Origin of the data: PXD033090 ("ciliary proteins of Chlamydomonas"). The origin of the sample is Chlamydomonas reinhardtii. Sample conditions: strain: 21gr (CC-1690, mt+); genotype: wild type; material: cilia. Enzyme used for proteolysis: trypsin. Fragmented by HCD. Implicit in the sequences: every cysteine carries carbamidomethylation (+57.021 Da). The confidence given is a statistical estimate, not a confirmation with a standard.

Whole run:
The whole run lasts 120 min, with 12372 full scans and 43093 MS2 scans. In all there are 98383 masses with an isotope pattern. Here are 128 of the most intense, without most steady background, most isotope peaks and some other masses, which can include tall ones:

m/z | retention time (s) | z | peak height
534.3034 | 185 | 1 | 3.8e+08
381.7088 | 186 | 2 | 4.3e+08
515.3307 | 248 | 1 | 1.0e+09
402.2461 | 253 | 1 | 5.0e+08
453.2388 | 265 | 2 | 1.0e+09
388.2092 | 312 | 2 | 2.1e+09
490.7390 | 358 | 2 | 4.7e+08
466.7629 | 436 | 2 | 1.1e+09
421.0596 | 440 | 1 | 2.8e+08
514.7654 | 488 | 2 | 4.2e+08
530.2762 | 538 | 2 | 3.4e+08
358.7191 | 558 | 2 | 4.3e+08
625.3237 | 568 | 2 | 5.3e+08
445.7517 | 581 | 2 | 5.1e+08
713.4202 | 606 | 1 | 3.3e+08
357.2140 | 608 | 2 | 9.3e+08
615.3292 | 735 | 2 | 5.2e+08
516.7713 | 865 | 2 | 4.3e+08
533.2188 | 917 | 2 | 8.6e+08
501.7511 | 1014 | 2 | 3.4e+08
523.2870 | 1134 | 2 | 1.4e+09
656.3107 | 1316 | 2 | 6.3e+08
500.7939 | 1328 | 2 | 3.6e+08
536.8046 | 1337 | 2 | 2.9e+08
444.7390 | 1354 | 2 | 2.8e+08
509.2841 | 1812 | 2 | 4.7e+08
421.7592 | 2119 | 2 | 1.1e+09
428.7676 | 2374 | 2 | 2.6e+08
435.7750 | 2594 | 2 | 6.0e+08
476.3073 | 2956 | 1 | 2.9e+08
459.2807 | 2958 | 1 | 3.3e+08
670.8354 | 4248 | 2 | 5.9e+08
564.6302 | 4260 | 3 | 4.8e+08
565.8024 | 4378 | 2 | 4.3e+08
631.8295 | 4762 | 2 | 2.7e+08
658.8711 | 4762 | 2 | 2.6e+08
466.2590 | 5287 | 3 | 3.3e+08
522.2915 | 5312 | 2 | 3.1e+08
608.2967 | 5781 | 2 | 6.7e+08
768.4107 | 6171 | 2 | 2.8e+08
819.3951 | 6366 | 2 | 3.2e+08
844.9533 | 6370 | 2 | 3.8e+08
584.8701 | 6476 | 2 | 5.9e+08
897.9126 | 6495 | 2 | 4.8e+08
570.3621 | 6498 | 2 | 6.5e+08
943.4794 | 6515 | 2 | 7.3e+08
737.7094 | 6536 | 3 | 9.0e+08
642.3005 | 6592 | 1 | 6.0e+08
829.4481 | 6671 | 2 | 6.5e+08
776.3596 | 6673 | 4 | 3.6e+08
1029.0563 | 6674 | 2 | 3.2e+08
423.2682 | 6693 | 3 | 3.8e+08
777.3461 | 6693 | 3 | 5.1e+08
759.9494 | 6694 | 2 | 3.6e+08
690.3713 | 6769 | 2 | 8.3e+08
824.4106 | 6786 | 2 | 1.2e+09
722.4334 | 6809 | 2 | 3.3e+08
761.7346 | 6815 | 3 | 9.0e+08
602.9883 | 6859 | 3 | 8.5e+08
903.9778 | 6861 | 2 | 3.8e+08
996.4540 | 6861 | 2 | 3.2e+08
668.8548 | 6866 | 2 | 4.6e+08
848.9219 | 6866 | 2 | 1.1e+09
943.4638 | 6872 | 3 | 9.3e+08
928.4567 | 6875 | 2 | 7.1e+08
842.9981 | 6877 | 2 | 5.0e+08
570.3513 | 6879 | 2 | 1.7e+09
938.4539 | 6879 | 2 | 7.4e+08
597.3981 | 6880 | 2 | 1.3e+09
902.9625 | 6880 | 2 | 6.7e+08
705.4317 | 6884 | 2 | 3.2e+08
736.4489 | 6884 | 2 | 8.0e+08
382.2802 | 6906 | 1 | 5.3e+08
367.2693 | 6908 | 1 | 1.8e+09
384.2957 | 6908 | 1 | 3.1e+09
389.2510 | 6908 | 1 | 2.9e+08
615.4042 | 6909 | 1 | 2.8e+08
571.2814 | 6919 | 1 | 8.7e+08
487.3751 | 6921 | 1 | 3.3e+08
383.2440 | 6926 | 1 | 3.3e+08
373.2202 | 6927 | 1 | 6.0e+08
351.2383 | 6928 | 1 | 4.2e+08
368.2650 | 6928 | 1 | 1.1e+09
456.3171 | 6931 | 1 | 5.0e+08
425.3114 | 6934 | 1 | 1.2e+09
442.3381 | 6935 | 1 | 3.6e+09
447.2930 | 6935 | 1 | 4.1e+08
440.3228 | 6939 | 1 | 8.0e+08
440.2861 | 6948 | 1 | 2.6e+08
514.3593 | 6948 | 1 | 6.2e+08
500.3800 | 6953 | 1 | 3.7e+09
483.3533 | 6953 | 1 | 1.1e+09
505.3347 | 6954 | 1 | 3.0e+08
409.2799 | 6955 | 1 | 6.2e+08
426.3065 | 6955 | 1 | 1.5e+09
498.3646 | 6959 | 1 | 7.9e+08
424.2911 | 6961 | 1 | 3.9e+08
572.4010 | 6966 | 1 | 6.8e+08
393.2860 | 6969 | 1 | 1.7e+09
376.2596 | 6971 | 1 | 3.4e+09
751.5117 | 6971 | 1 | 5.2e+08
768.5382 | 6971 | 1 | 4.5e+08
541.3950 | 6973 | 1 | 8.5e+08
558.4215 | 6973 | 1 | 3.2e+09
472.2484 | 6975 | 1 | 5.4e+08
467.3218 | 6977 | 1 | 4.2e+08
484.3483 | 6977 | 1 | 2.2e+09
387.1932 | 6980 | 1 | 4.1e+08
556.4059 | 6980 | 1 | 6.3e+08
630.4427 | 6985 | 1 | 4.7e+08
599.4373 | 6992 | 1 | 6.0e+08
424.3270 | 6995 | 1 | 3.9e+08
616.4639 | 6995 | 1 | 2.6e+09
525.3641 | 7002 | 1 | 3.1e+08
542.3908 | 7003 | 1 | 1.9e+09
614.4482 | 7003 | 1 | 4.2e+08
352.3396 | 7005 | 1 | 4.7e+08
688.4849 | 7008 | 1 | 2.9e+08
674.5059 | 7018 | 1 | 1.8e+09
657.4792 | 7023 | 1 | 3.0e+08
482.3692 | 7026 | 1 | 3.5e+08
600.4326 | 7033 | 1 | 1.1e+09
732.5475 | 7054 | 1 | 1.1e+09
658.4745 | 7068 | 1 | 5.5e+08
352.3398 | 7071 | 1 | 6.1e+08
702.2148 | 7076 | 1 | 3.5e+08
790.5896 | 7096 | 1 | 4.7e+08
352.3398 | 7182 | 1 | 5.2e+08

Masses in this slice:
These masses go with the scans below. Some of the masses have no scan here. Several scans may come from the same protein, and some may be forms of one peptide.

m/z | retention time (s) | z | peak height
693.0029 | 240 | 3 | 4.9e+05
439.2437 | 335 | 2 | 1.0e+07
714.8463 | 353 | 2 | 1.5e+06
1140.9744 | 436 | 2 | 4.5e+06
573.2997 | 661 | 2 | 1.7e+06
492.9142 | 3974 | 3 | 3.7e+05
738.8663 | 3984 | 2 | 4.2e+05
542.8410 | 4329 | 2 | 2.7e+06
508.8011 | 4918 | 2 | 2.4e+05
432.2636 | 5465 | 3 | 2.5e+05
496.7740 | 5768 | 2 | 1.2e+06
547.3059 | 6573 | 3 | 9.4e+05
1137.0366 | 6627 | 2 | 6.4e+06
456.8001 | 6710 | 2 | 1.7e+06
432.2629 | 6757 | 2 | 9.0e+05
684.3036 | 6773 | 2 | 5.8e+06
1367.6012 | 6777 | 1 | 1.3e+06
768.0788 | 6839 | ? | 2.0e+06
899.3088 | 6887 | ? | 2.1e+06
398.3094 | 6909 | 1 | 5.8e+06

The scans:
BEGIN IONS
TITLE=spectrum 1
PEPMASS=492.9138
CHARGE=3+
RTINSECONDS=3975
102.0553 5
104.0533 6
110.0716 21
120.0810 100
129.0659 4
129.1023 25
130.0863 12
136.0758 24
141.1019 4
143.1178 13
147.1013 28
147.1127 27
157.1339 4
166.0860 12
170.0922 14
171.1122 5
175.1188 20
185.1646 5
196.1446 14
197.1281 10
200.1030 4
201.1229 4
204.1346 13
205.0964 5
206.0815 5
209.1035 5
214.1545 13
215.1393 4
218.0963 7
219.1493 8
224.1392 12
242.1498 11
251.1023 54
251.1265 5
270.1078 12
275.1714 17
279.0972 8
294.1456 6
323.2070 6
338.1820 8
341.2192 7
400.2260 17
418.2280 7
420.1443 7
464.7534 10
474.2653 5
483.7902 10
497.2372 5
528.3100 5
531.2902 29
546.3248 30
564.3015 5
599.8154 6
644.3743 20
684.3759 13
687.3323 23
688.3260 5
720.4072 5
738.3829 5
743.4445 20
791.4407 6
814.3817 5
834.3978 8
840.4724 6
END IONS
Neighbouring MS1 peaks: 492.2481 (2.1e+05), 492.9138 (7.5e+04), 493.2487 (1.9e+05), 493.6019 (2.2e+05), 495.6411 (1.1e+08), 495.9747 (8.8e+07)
Peak annotations: 120.0810 imm F, 251.1023 a2, 147.1127 y1, 129.1023 y1-18, 136.0758 imm Y, 110.0716 imm H, 130.0863 y1-17, 464.7534 y8^2, 279.0972 b2, 791.4407 y7, 599.8154 y12^2, 564.3015 y11^2, 720.4072 y6, 200.1030 internal AGA
Peptide candidates: {"DYAGAAHAFQQGLK": "probable"}
Protein: Uncharacterized protein (CHLRE_10g458700v5, A0A2K3DBR2)

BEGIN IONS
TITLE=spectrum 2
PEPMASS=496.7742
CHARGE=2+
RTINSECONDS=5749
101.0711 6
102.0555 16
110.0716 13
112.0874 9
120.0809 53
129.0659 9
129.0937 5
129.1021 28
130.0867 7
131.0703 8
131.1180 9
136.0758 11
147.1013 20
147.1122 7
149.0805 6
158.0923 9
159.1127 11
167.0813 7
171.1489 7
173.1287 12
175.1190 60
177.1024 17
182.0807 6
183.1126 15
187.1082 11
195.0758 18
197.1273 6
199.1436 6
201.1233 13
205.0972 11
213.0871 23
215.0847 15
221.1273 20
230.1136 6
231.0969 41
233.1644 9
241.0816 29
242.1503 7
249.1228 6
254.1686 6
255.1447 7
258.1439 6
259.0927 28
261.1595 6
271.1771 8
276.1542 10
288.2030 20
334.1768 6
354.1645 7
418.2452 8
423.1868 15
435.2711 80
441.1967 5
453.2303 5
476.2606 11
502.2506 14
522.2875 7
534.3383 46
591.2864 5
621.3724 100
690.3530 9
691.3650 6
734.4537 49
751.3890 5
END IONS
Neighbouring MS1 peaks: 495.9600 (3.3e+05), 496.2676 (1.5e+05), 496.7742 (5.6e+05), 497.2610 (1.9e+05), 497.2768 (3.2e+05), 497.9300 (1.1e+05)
Peak annotations: 621.3724 y5, 435.2711 y3, 175.1190 y1, 120.0809 imm F, 734.4537 y6, 534.3383 y4, 231.0969 a2, 241.0816 b2-18, 259.0927 b2, 288.2030 y2, 102.0555 a1, 183.1126 internal LS-18, 201.1233 internal LS, 173.1287 internal LS-28, 159.1127 internal SV-28, 187.1082 internal SV, 158.0923 y1-17, 233.1644 internal FL-28, 112.0874 imm R-17, 418.2452 y3-17, 271.1771 y2-17, 354.1645 b3-18, 334.1768 internal SVF, 261.1595 internal FL, 441.1967 b4-18
Peptide candidates: {"EELSVFLR": "confident"}
Protein: EF-hand domain-containing protein (CHLRE_08g385100v5, A0A2K3DIC5)

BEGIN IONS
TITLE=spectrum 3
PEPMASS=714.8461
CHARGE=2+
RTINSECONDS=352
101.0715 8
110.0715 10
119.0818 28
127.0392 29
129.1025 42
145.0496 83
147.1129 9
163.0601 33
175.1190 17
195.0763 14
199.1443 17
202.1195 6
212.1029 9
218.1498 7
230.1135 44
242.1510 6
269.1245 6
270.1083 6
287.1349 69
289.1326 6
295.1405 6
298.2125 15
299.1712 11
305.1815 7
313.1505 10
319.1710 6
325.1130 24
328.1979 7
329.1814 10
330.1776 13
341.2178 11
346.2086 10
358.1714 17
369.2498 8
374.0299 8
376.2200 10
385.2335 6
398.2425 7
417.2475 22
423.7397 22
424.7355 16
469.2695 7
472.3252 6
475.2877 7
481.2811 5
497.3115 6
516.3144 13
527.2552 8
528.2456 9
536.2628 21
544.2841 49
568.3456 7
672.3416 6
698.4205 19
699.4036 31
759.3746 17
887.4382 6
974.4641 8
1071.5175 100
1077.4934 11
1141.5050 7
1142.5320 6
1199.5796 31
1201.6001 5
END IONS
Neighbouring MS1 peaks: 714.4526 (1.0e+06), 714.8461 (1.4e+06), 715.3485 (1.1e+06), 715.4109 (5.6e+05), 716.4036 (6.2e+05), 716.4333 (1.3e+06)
Peak annotations: 1071.5175 y11, 287.1349 b3, 544.2841 y6, 230.1135 b2, 1199.5796 y13, 536.2628 y11^2, 358.1714 b4, 175.1190 y1, 759.3746 y8, 330.1776 a4, 313.1505 internal PSQ, 212.1029 b2-18, 974.4641 y10, 527.2552 y6-17, 101.0715 imm Q, 295.1405 internal PSQ-18, 887.4382 y9, 270.1083 b3-17, 319.1710 y3, 672.3416 y7, 202.1195 a2, 269.1245 b3-18
Peptide candidates: {"TQGAPSQSQPGAGSR": "confident"}
Protein: TIR domain-containing protein (CHLRE_01g033000v5, A0A2K3E6V3)

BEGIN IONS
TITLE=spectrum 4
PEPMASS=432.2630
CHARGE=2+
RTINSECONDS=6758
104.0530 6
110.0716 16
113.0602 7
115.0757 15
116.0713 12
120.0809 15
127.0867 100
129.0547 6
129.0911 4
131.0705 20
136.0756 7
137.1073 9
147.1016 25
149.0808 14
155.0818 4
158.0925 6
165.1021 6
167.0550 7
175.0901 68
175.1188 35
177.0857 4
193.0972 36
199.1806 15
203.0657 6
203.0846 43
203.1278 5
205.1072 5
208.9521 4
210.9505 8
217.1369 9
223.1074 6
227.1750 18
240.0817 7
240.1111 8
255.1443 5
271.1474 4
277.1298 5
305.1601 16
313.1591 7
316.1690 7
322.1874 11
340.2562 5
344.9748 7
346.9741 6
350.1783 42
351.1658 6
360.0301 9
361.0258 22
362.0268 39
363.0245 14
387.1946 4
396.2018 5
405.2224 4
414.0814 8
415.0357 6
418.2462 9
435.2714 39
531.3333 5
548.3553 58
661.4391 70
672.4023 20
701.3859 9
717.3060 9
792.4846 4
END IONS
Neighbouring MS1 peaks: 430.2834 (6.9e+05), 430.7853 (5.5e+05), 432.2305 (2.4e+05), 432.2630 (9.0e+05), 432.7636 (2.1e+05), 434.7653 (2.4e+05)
Peak annotations: 661.4391 y5, 175.0901 a2, 548.3553 y4, 203.0846 b2, 435.2714 y3, 175.1188 y1, 305.1601 y2-17, 120.0809 imm F, 322.1874 y2, 418.2462 y3-17, 316.1690 b3, 104.0530 imm M, 158.0925 y1-17, 531.3333 y4-17, 792.4846 y6
Peptide candidates: {"AMLLLFR": "confident"}
Protein: Voltage-gated Ca2+ channel, alpha subunit (CHLRE_16g665100v5, A0A2K3CTS2)

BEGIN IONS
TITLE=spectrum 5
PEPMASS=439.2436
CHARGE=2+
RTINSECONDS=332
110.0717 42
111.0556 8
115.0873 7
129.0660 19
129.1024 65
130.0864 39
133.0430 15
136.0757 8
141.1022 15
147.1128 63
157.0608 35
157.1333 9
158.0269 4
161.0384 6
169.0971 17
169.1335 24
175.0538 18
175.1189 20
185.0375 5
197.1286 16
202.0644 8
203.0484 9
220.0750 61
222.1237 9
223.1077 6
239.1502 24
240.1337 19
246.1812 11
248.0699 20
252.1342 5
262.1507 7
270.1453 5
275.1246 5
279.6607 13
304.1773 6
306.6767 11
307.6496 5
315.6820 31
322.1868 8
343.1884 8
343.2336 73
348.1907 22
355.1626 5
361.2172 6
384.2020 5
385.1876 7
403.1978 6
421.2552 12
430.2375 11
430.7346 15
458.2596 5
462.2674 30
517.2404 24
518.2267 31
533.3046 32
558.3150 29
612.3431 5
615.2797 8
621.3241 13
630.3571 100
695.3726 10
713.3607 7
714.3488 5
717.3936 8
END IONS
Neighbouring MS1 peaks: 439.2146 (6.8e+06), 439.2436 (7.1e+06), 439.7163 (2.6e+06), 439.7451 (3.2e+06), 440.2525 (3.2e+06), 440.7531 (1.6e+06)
Peak annotations: 343.2336 y3, 129.1024 y1-18, 147.1128 y1, 130.0864 y1-17, 518.2267 b4-17, 517.2404 b4-18, 239.1502 b2-18, 240.1337 b2-17, 621.3241 y5, 246.1812 y2, 430.2375 precursor-18^2, 136.0757 imm Y, 615.2797 b5-17, 713.3607 b6-18, 403.1978 b3-17, 714.3488 b6-17, 458.2596 y4, 307.6496 b5-18^2
Peptide candidates: {"QKYDPVK": "confident"}
Protein: Mr19,000 outer arm dynein light chain (CHLRE_12g527750v5, O04355)

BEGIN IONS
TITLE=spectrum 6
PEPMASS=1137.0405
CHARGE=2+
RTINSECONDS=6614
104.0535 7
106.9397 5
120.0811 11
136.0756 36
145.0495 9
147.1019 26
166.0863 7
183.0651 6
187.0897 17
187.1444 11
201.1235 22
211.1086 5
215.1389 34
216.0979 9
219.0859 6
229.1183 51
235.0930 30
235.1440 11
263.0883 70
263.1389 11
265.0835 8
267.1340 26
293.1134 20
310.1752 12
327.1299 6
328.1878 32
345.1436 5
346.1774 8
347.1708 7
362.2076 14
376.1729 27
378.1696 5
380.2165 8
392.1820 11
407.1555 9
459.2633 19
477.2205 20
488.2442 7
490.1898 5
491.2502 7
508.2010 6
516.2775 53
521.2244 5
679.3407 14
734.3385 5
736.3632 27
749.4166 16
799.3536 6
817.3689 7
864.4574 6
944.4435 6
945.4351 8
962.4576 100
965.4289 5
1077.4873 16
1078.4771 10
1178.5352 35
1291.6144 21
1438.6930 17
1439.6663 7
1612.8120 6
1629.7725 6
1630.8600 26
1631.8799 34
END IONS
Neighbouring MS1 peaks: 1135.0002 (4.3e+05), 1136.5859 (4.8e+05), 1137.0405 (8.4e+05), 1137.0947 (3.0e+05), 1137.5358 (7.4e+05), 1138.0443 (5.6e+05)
Peak annotations: 962.4576 y9, 516.2775 y5, 229.1183 b2, 136.0756 imm Y, 1178.5352 y11, 215.1389 internal IT, 328.1878 b3, 736.3632 y7, 201.1235 a2, 1291.6144 y12, 293.1134 internal YE, 459.2633 y4, 1438.6930 y13, 1077.4873 y10, 362.2076 y3, 679.3407 y6, 310.1752 b3-18, 392.1820 internal VYE, 235.1440 internal VY-28, 187.1444 internal IT-28, 263.1389 internal VY, 120.0811 imm F, 407.1555 internal YEN, 216.0979 internal NT, 945.4351 y9-17, 817.3689 b7-18, 491.2502 b4, 944.4435 y9-18, 508.2010 internal YENT, 327.1299 internal ENT-18, 965.4289 b8-17, 345.1436 internal ENT, 211.1086 b2-18, 734.3385 b6
Peptide candidates: {"EVVYENTFITDPEGYGPNTK": "confident"}
Protein: Mr19,000 outer arm dynein light chain (CHLRE_12g527750v5, O04355)

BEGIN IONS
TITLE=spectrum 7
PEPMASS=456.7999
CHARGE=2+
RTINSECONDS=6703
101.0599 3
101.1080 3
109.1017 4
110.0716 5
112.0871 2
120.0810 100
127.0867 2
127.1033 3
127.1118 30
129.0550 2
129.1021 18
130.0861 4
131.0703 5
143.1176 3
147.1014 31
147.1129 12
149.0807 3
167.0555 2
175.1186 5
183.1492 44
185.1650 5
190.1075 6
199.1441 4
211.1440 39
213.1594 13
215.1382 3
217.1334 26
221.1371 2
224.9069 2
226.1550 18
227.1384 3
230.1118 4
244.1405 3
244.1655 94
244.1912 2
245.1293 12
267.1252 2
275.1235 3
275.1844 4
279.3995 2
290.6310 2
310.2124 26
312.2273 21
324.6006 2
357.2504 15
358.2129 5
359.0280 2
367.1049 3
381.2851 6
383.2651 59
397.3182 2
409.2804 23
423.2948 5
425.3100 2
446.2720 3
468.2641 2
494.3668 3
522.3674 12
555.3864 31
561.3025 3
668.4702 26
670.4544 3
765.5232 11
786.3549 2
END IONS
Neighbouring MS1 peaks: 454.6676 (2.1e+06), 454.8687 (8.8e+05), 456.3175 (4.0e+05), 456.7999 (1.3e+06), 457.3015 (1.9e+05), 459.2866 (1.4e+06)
Peak annotations: 120.0810 imm F, 244.1655 y2, 383.2651 y7^2, 183.1492 internal PL-28, 211.1440 internal PL, 555.3864 y5, 310.2124 internal PLV, 668.4702 y6, 217.1334 a2, 409.2804 internal PLVV, 312.2273 internal LVV, 226.1550 y2-18, 129.1021 y1-18, 357.2504 y3, 213.1594 internal LV, 147.1129 y1, 245.1293 b2, 522.3674 internal PLVVL, 765.5232 y7, 185.1650 internal LV-28, 358.2129 b3, 199.1441 internal VV, 130.0861 y1-17, 227.1384 y2-17, 101.1080 imm K, 425.3100 internal LVVL
Peptide candidates: {"FPLVVLPK": "confident"}
Protein: ABC transporter, multidrug resistance associated protein (CHLRE_02g097800v5, A0A2K3E226)

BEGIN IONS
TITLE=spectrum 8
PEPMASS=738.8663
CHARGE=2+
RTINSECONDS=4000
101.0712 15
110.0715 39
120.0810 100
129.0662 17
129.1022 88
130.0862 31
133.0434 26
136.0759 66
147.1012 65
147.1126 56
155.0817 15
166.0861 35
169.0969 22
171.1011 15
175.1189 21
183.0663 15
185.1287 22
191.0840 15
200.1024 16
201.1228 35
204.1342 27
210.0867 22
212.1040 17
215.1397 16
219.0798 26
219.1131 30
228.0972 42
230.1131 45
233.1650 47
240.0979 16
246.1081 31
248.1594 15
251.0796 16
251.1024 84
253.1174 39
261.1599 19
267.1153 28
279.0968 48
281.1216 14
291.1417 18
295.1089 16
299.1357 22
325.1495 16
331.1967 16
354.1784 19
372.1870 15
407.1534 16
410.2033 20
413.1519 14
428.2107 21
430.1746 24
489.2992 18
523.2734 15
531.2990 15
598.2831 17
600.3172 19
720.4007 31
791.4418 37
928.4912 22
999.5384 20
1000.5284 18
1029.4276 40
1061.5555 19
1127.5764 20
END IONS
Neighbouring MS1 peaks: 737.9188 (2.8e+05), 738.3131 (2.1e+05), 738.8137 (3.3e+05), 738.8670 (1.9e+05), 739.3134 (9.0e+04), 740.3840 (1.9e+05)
The same neutral mass as scan 1, in a different charge state and at about the same time. The peaks in common include that scan's b2, y1, y6 and y7.
Peak annotations: 120.0810 imm F, 129.1022 y1-18, 251.1024 a2, 136.0759 imm Y, 147.1126 y1, 279.0968 b2, 110.0715 imm H, 791.4418 y7, 720.4007 y6, 130.0862 y1-17, 928.4912 y8, 999.5384 y9, 1127.5764 y11, 407.1534 b4, 200.1024 internal AGA, 101.0712 imm Q
Peptide candidates: {"DYAGAAHAFQQGLK": "confident"}
Protein: Uncharacterized protein (CHLRE_10g458700v5, A0A2K3DBR2)

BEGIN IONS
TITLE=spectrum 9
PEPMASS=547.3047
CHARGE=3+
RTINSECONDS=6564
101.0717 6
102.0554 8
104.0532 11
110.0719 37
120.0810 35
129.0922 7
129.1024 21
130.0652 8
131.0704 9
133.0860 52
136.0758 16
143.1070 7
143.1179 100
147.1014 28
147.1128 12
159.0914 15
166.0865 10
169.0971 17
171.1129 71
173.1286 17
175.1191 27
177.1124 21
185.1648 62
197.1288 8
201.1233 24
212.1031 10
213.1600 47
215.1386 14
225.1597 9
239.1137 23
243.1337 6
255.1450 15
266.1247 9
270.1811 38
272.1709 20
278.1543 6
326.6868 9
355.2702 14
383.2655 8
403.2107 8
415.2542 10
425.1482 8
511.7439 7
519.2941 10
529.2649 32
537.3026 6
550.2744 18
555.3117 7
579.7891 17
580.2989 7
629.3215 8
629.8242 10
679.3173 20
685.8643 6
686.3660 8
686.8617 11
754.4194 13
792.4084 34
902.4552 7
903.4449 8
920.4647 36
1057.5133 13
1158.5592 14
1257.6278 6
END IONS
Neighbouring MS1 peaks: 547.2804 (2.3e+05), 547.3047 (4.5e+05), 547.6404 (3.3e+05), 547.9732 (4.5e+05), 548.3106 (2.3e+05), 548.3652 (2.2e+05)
Peak annotations: 143.1179 a2, 171.1129 b2, 185.1648 internal VL-28, 213.1600 internal VL, 270.1811 b3, 110.0719 imm H, 920.4647 y7, 120.0810 imm F, 792.4084 y6, 529.2649 y8^2, 175.1191 y1, 201.1233 internal VT, 239.1137 internal TH, 272.1709 y2, 679.3173 y5, 550.2744 y4, 173.1286 internal VT-28, 579.7891 y9^2, 255.1450 y2-17, 355.2702 a4, 1158.5592 y9, 215.1386 internal IE-28, 1057.5133 y8, 104.0532 imm M, 686.8617 y11^2 2nd isotope, 629.8242 y10^2 isotope, 266.1247 internal HQ, 403.2107 y3, 903.4449 y7-17, 383.2655 b4, 102.0554 imm E, 686.3660 y11^2 isotope, 629.3215 y10^2, 902.4552 y7-18, 685.8643 y11^2, 537.3026 b10-17^2, 1257.6278 y10, 101.0717 imm Q, 243.1337 internal IE
Peptide candidates: {"AVVLVTHQIEFMPR": "confident"}
Protein: ABC transporter, multidrug resistance associated protein (CHLRE_02g097800v5, A0A2K3E226)

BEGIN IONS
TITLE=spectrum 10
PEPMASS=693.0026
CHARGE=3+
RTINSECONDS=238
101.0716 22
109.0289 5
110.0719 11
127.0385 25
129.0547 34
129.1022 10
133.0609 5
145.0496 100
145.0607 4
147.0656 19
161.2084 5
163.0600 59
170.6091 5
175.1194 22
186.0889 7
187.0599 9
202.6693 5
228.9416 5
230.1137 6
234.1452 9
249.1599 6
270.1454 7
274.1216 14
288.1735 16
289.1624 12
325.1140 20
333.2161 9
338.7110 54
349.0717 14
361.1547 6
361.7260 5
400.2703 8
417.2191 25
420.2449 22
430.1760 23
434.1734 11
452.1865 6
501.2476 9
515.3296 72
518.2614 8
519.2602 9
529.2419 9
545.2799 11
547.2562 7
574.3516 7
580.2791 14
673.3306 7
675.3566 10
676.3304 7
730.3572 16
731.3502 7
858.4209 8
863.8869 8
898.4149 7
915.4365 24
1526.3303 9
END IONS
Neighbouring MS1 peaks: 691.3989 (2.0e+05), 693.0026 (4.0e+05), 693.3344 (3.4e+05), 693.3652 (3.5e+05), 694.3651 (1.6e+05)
Peak annotations: 417.2191 y5, 915.4365 y10, 101.0716 imm Q, 175.1194 y1, 730.3572 y8, 580.2791 b5, 289.1624 y3, 434.1734 b4-18, 545.2799 y6, 110.0719 imm H, 858.4209 y9, 898.4149 y10-17, 673.3306 y7, 452.1865 b4
Peptide candidates: {"EANHKPQQTQGQGQQGAGGR": "confident"}
Protein: Glutamine amidotransferase type-2 domain-containing protein (CHLRE_09g391171v5, A0A2K3DE63)

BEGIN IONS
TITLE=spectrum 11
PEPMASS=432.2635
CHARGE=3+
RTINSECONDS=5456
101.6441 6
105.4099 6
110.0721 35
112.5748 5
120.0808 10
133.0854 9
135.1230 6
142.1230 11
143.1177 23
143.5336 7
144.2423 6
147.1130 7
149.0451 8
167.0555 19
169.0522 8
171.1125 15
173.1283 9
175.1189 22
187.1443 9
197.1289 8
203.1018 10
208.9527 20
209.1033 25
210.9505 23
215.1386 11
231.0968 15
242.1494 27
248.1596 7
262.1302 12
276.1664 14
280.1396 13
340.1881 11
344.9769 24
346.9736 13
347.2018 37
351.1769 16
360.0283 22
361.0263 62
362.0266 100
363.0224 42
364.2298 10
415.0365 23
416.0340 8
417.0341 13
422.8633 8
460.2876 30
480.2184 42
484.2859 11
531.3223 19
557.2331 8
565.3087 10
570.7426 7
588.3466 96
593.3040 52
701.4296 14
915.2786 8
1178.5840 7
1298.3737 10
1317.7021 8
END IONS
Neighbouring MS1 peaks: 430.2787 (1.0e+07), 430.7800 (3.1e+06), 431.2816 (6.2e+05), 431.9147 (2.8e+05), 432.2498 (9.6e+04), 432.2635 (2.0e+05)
Peak annotations: no assignments
Peptide candidates: unidentified
Several fragments fit a peptide of similar m/z: HAAAELLGALATR/3 at m/z 431.91, with 175.1189 y1, 209.1033 b2, 276.1664 y2, 280.1396 b3, 347.2018 y3, 351.1769 b4, 460.2876 y4, 480.2184 b5, 531.3223 y5, 588.3466 y6, 593.3040 b6, 701.4296 y7

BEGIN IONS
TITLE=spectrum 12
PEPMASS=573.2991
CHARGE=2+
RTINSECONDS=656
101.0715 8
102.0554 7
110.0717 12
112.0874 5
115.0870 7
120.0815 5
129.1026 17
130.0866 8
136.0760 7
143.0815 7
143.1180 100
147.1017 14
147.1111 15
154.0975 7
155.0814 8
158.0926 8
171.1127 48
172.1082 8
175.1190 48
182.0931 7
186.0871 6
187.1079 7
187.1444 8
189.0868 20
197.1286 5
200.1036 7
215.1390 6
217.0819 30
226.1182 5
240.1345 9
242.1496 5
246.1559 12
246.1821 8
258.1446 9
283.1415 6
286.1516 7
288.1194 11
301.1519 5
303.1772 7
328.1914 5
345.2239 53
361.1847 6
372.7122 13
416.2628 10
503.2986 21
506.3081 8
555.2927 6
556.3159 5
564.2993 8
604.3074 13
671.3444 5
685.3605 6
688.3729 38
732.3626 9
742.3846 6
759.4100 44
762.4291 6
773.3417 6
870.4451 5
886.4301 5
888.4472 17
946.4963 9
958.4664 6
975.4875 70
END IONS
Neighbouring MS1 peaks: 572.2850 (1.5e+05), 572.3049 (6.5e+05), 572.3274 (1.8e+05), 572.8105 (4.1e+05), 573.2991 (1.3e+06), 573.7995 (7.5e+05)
Peak annotations: 143.1180 a2, 975.4875 y9, 175.1190 y1, 171.1127 b2, 759.4100 y7, 688.3729 y6, 217.0819 internal SE, 503.2986 y4, 189.0868 internal SE-28, 888.4472 y8, 288.1194 internal SEA, 416.2628 y3, 240.1345 b3-18, 258.1446 b3, 101.0715 imm Q, 564.2993 precursor-18^2, 158.0926 y1-17, 286.1516 y2-17, 102.0554 imm E, 187.1079 internal VS, 303.1772 y2, 742.3846 y7-17, 958.4664 y9-17, 186.0871 internal AN, 242.1496 internal LQ, 671.3444 y6-17, 112.0874 imm R-17, 556.3159 y5-18, 870.4451 y8-18
Peptide candidates: {"AVSEANASLQR": "confident"}
Protein: ABC transporter, multidrug resistance associated protein (CHLRE_02g097800v5, A0A2K3E226)
Apparently also in the isolation window: QATLQTAAGER/2 at m/z 573.30, with 200.1036 b2, 301.1519 b3, 361.1847 y3, 604.3074 y6, 732.3626 y7, 946.4963 y9

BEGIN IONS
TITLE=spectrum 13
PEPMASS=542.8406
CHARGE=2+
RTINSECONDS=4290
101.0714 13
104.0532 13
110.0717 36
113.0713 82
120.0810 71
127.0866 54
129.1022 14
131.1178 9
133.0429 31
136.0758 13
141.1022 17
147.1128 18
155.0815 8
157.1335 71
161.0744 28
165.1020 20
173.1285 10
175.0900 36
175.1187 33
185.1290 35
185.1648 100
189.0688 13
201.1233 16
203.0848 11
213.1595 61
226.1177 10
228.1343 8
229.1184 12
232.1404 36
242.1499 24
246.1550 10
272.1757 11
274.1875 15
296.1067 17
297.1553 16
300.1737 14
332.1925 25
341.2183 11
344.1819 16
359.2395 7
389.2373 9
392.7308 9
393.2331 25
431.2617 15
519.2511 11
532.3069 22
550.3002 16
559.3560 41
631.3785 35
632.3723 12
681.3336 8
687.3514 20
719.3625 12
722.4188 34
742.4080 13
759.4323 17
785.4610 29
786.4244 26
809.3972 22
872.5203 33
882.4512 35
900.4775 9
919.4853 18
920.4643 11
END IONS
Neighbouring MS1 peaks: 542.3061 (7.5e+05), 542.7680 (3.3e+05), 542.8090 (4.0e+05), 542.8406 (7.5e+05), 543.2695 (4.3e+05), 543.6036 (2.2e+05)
Peak annotations: 185.1648 a2, 213.1595 b2, 631.3785 y6, 872.5203 y8, 332.1925 y3, 532.3069 y5, 147.1128 y1, 759.4323 y7, 431.2617 y4, 129.1022 y1-18, 101.0714 imm Q, 742.4080 y7-17, 341.2183 internal VIQ
Peptide candidates: {"LVIQVTVGQK": "confident"}
Protein: Mr19,000 outer arm dynein light chain (CHLRE_12g527750v5, O04355)

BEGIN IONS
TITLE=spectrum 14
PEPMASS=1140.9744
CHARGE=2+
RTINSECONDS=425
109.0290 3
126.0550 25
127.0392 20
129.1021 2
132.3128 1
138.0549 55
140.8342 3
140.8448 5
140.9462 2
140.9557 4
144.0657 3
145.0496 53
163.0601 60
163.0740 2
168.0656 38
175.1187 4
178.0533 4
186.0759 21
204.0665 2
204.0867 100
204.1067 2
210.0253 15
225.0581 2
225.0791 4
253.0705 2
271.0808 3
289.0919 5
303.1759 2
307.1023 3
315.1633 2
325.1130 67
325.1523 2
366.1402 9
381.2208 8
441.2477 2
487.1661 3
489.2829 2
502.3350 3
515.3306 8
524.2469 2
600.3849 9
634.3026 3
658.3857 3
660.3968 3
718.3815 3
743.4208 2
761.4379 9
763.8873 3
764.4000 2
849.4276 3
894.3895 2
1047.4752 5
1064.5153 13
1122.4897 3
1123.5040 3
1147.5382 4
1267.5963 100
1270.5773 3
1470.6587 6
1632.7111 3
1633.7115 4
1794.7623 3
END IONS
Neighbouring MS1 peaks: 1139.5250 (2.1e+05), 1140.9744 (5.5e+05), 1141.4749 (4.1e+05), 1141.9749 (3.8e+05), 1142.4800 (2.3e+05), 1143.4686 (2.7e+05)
Peak annotations: no assignments
Peptide candidates: no reliable match

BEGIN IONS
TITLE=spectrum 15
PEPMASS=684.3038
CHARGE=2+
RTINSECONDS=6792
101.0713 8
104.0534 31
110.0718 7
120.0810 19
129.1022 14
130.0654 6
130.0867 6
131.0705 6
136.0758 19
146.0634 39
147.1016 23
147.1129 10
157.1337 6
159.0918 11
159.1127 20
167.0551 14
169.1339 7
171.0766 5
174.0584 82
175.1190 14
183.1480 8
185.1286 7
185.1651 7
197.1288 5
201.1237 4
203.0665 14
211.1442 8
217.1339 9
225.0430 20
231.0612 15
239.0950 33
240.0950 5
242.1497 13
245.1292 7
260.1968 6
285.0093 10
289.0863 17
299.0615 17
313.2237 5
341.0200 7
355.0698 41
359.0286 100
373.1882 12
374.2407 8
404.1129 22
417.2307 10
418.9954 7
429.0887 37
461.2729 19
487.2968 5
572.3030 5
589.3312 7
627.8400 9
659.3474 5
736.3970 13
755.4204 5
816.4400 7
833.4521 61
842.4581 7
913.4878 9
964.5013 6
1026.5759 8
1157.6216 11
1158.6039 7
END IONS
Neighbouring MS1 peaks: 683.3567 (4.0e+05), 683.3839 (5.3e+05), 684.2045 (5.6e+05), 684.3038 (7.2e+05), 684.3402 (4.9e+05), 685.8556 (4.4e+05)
Peak annotations: 174.0584 b1, 833.4521 y8, 146.0634 a1, 104.0534 imm M, 404.1129 b3, 120.0810 imm F, 461.2729 y5, 289.0863 b2, 129.1022 y1-18, 736.3970 y7, 373.1882 internal PFQ, 147.1129 y1, 417.2307 y8^2, 374.2407 y4, 101.0713 imm Q, 589.3312 y6, 130.0867 y1-17, 260.1968 y2, 964.5013 y9, 572.3030 y6-17
Peptide candidates: {"[Acetyl]-MDDMPFQSGGIK": "confident"}
Protein: Mr19,000 outer arm dynein light chain (CHLRE_12g527750v5, O04355)

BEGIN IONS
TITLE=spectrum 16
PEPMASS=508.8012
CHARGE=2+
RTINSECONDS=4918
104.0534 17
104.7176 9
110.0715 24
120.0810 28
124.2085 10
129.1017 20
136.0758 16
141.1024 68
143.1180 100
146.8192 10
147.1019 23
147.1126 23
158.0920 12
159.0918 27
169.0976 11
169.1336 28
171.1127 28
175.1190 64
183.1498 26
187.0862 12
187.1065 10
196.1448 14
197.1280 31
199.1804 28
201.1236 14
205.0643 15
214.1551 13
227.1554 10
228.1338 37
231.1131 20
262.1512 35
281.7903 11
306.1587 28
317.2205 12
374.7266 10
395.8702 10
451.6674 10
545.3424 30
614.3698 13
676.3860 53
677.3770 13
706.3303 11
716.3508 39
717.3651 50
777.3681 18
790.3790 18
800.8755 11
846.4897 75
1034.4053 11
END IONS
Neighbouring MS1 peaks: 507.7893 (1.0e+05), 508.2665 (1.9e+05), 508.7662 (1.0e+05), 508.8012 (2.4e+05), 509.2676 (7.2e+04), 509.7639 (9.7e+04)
Peak annotations: 143.1180 a2, 846.4897 y8, 175.1190 y1, 676.3860 y6, 228.1338 b3, 545.3424 y5, 171.1127 b2, 104.0534 imm M, 158.0920 y1-17
Peptide candidates: {"AVGLMAVTVR": "confident"}
Protein: Protein kinase domain-containing protein (CHLRE_09g402478v5, A0A2K3DF38)

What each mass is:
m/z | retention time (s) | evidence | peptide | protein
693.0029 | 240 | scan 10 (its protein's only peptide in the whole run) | EANHKPQQTQGQGQQGAGGR | Glutamine amidotransferase type-2 domain-containing protein (A0A2K3DE63) (rests on one peptide)
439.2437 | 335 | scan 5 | QKYDPVK | Mr19,000 outer arm dynein light chain (O04355)
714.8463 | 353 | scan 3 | TQGAPSQSQPGAGSR | TIR domain-containing protein (A0A2K3E6V3)
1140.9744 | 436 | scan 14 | unlabelled | -
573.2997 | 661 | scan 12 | AVSEANASLQR | ABC transporter, multidrug resistance associated protein (A0A2K3E226)
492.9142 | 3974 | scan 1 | DYAGAAHAFQQGLK | Uncharacterized protein (A0A2K3DBR2)
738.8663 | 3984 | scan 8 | DYAGAAHAFQQGLK | Uncharacterized protein (A0A2K3DBR2)
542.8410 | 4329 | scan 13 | LVIQVTVGQK | Mr19,000 outer arm dynein light chain (O04355)
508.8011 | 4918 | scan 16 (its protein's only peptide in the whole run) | AVGLMAVTVR | Protein kinase domain-containing protein (A0A2K3DF38) (rests on one peptide)
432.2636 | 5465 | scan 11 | unlabelled | -
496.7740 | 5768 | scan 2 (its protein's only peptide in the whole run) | EELSVFLR | EF-hand domain-containing protein (A0A2K3DIC5) (rests on one peptide)
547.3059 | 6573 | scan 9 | AVVLVTHQIEFMPR | ABC transporter, multidrug resistance associated protein (A0A2K3E226)
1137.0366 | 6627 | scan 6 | EVVYENTFITDPEGYGPNTK | Mr19,000 outer arm dynein light chain (O04355)
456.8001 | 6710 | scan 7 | FPLVVLPK | ABC transporter, multidrug resistance associated protein (A0A2K3E226)
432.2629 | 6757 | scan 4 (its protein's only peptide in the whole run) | AMLLLFR | Voltage-gated Ca2+ channel, alpha subunit (A0A2K3CTS2) (rests on one peptide)
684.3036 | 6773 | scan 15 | [Acetyl]-MDDMPFQSGGIK | Mr19,000 outer arm dynein light chain (O04355)
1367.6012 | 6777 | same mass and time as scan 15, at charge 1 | [Acetyl]-MDDMPFQSGGIK | Mr19,000 outer arm dynein light chain (O04355)
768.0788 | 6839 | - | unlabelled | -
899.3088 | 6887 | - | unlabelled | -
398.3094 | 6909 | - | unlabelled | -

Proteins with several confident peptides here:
- Scans 5, 6, 13 and 15: 4 peptides of Mr19,000 outer arm dynein light chain (CHLRE_12g527750v5, O04355). These scans cover residues 1-32, 53-59 and 85-94 of its 136 residues.
- Scans 7, 9 and 12: 3 peptides of ABC transporter, multidrug resistance associated protein (CHLRE_02g097800v5, A0A2K3E226). These scans cover residues 370-377, 381-391 and 592-605 of its 1325 residues.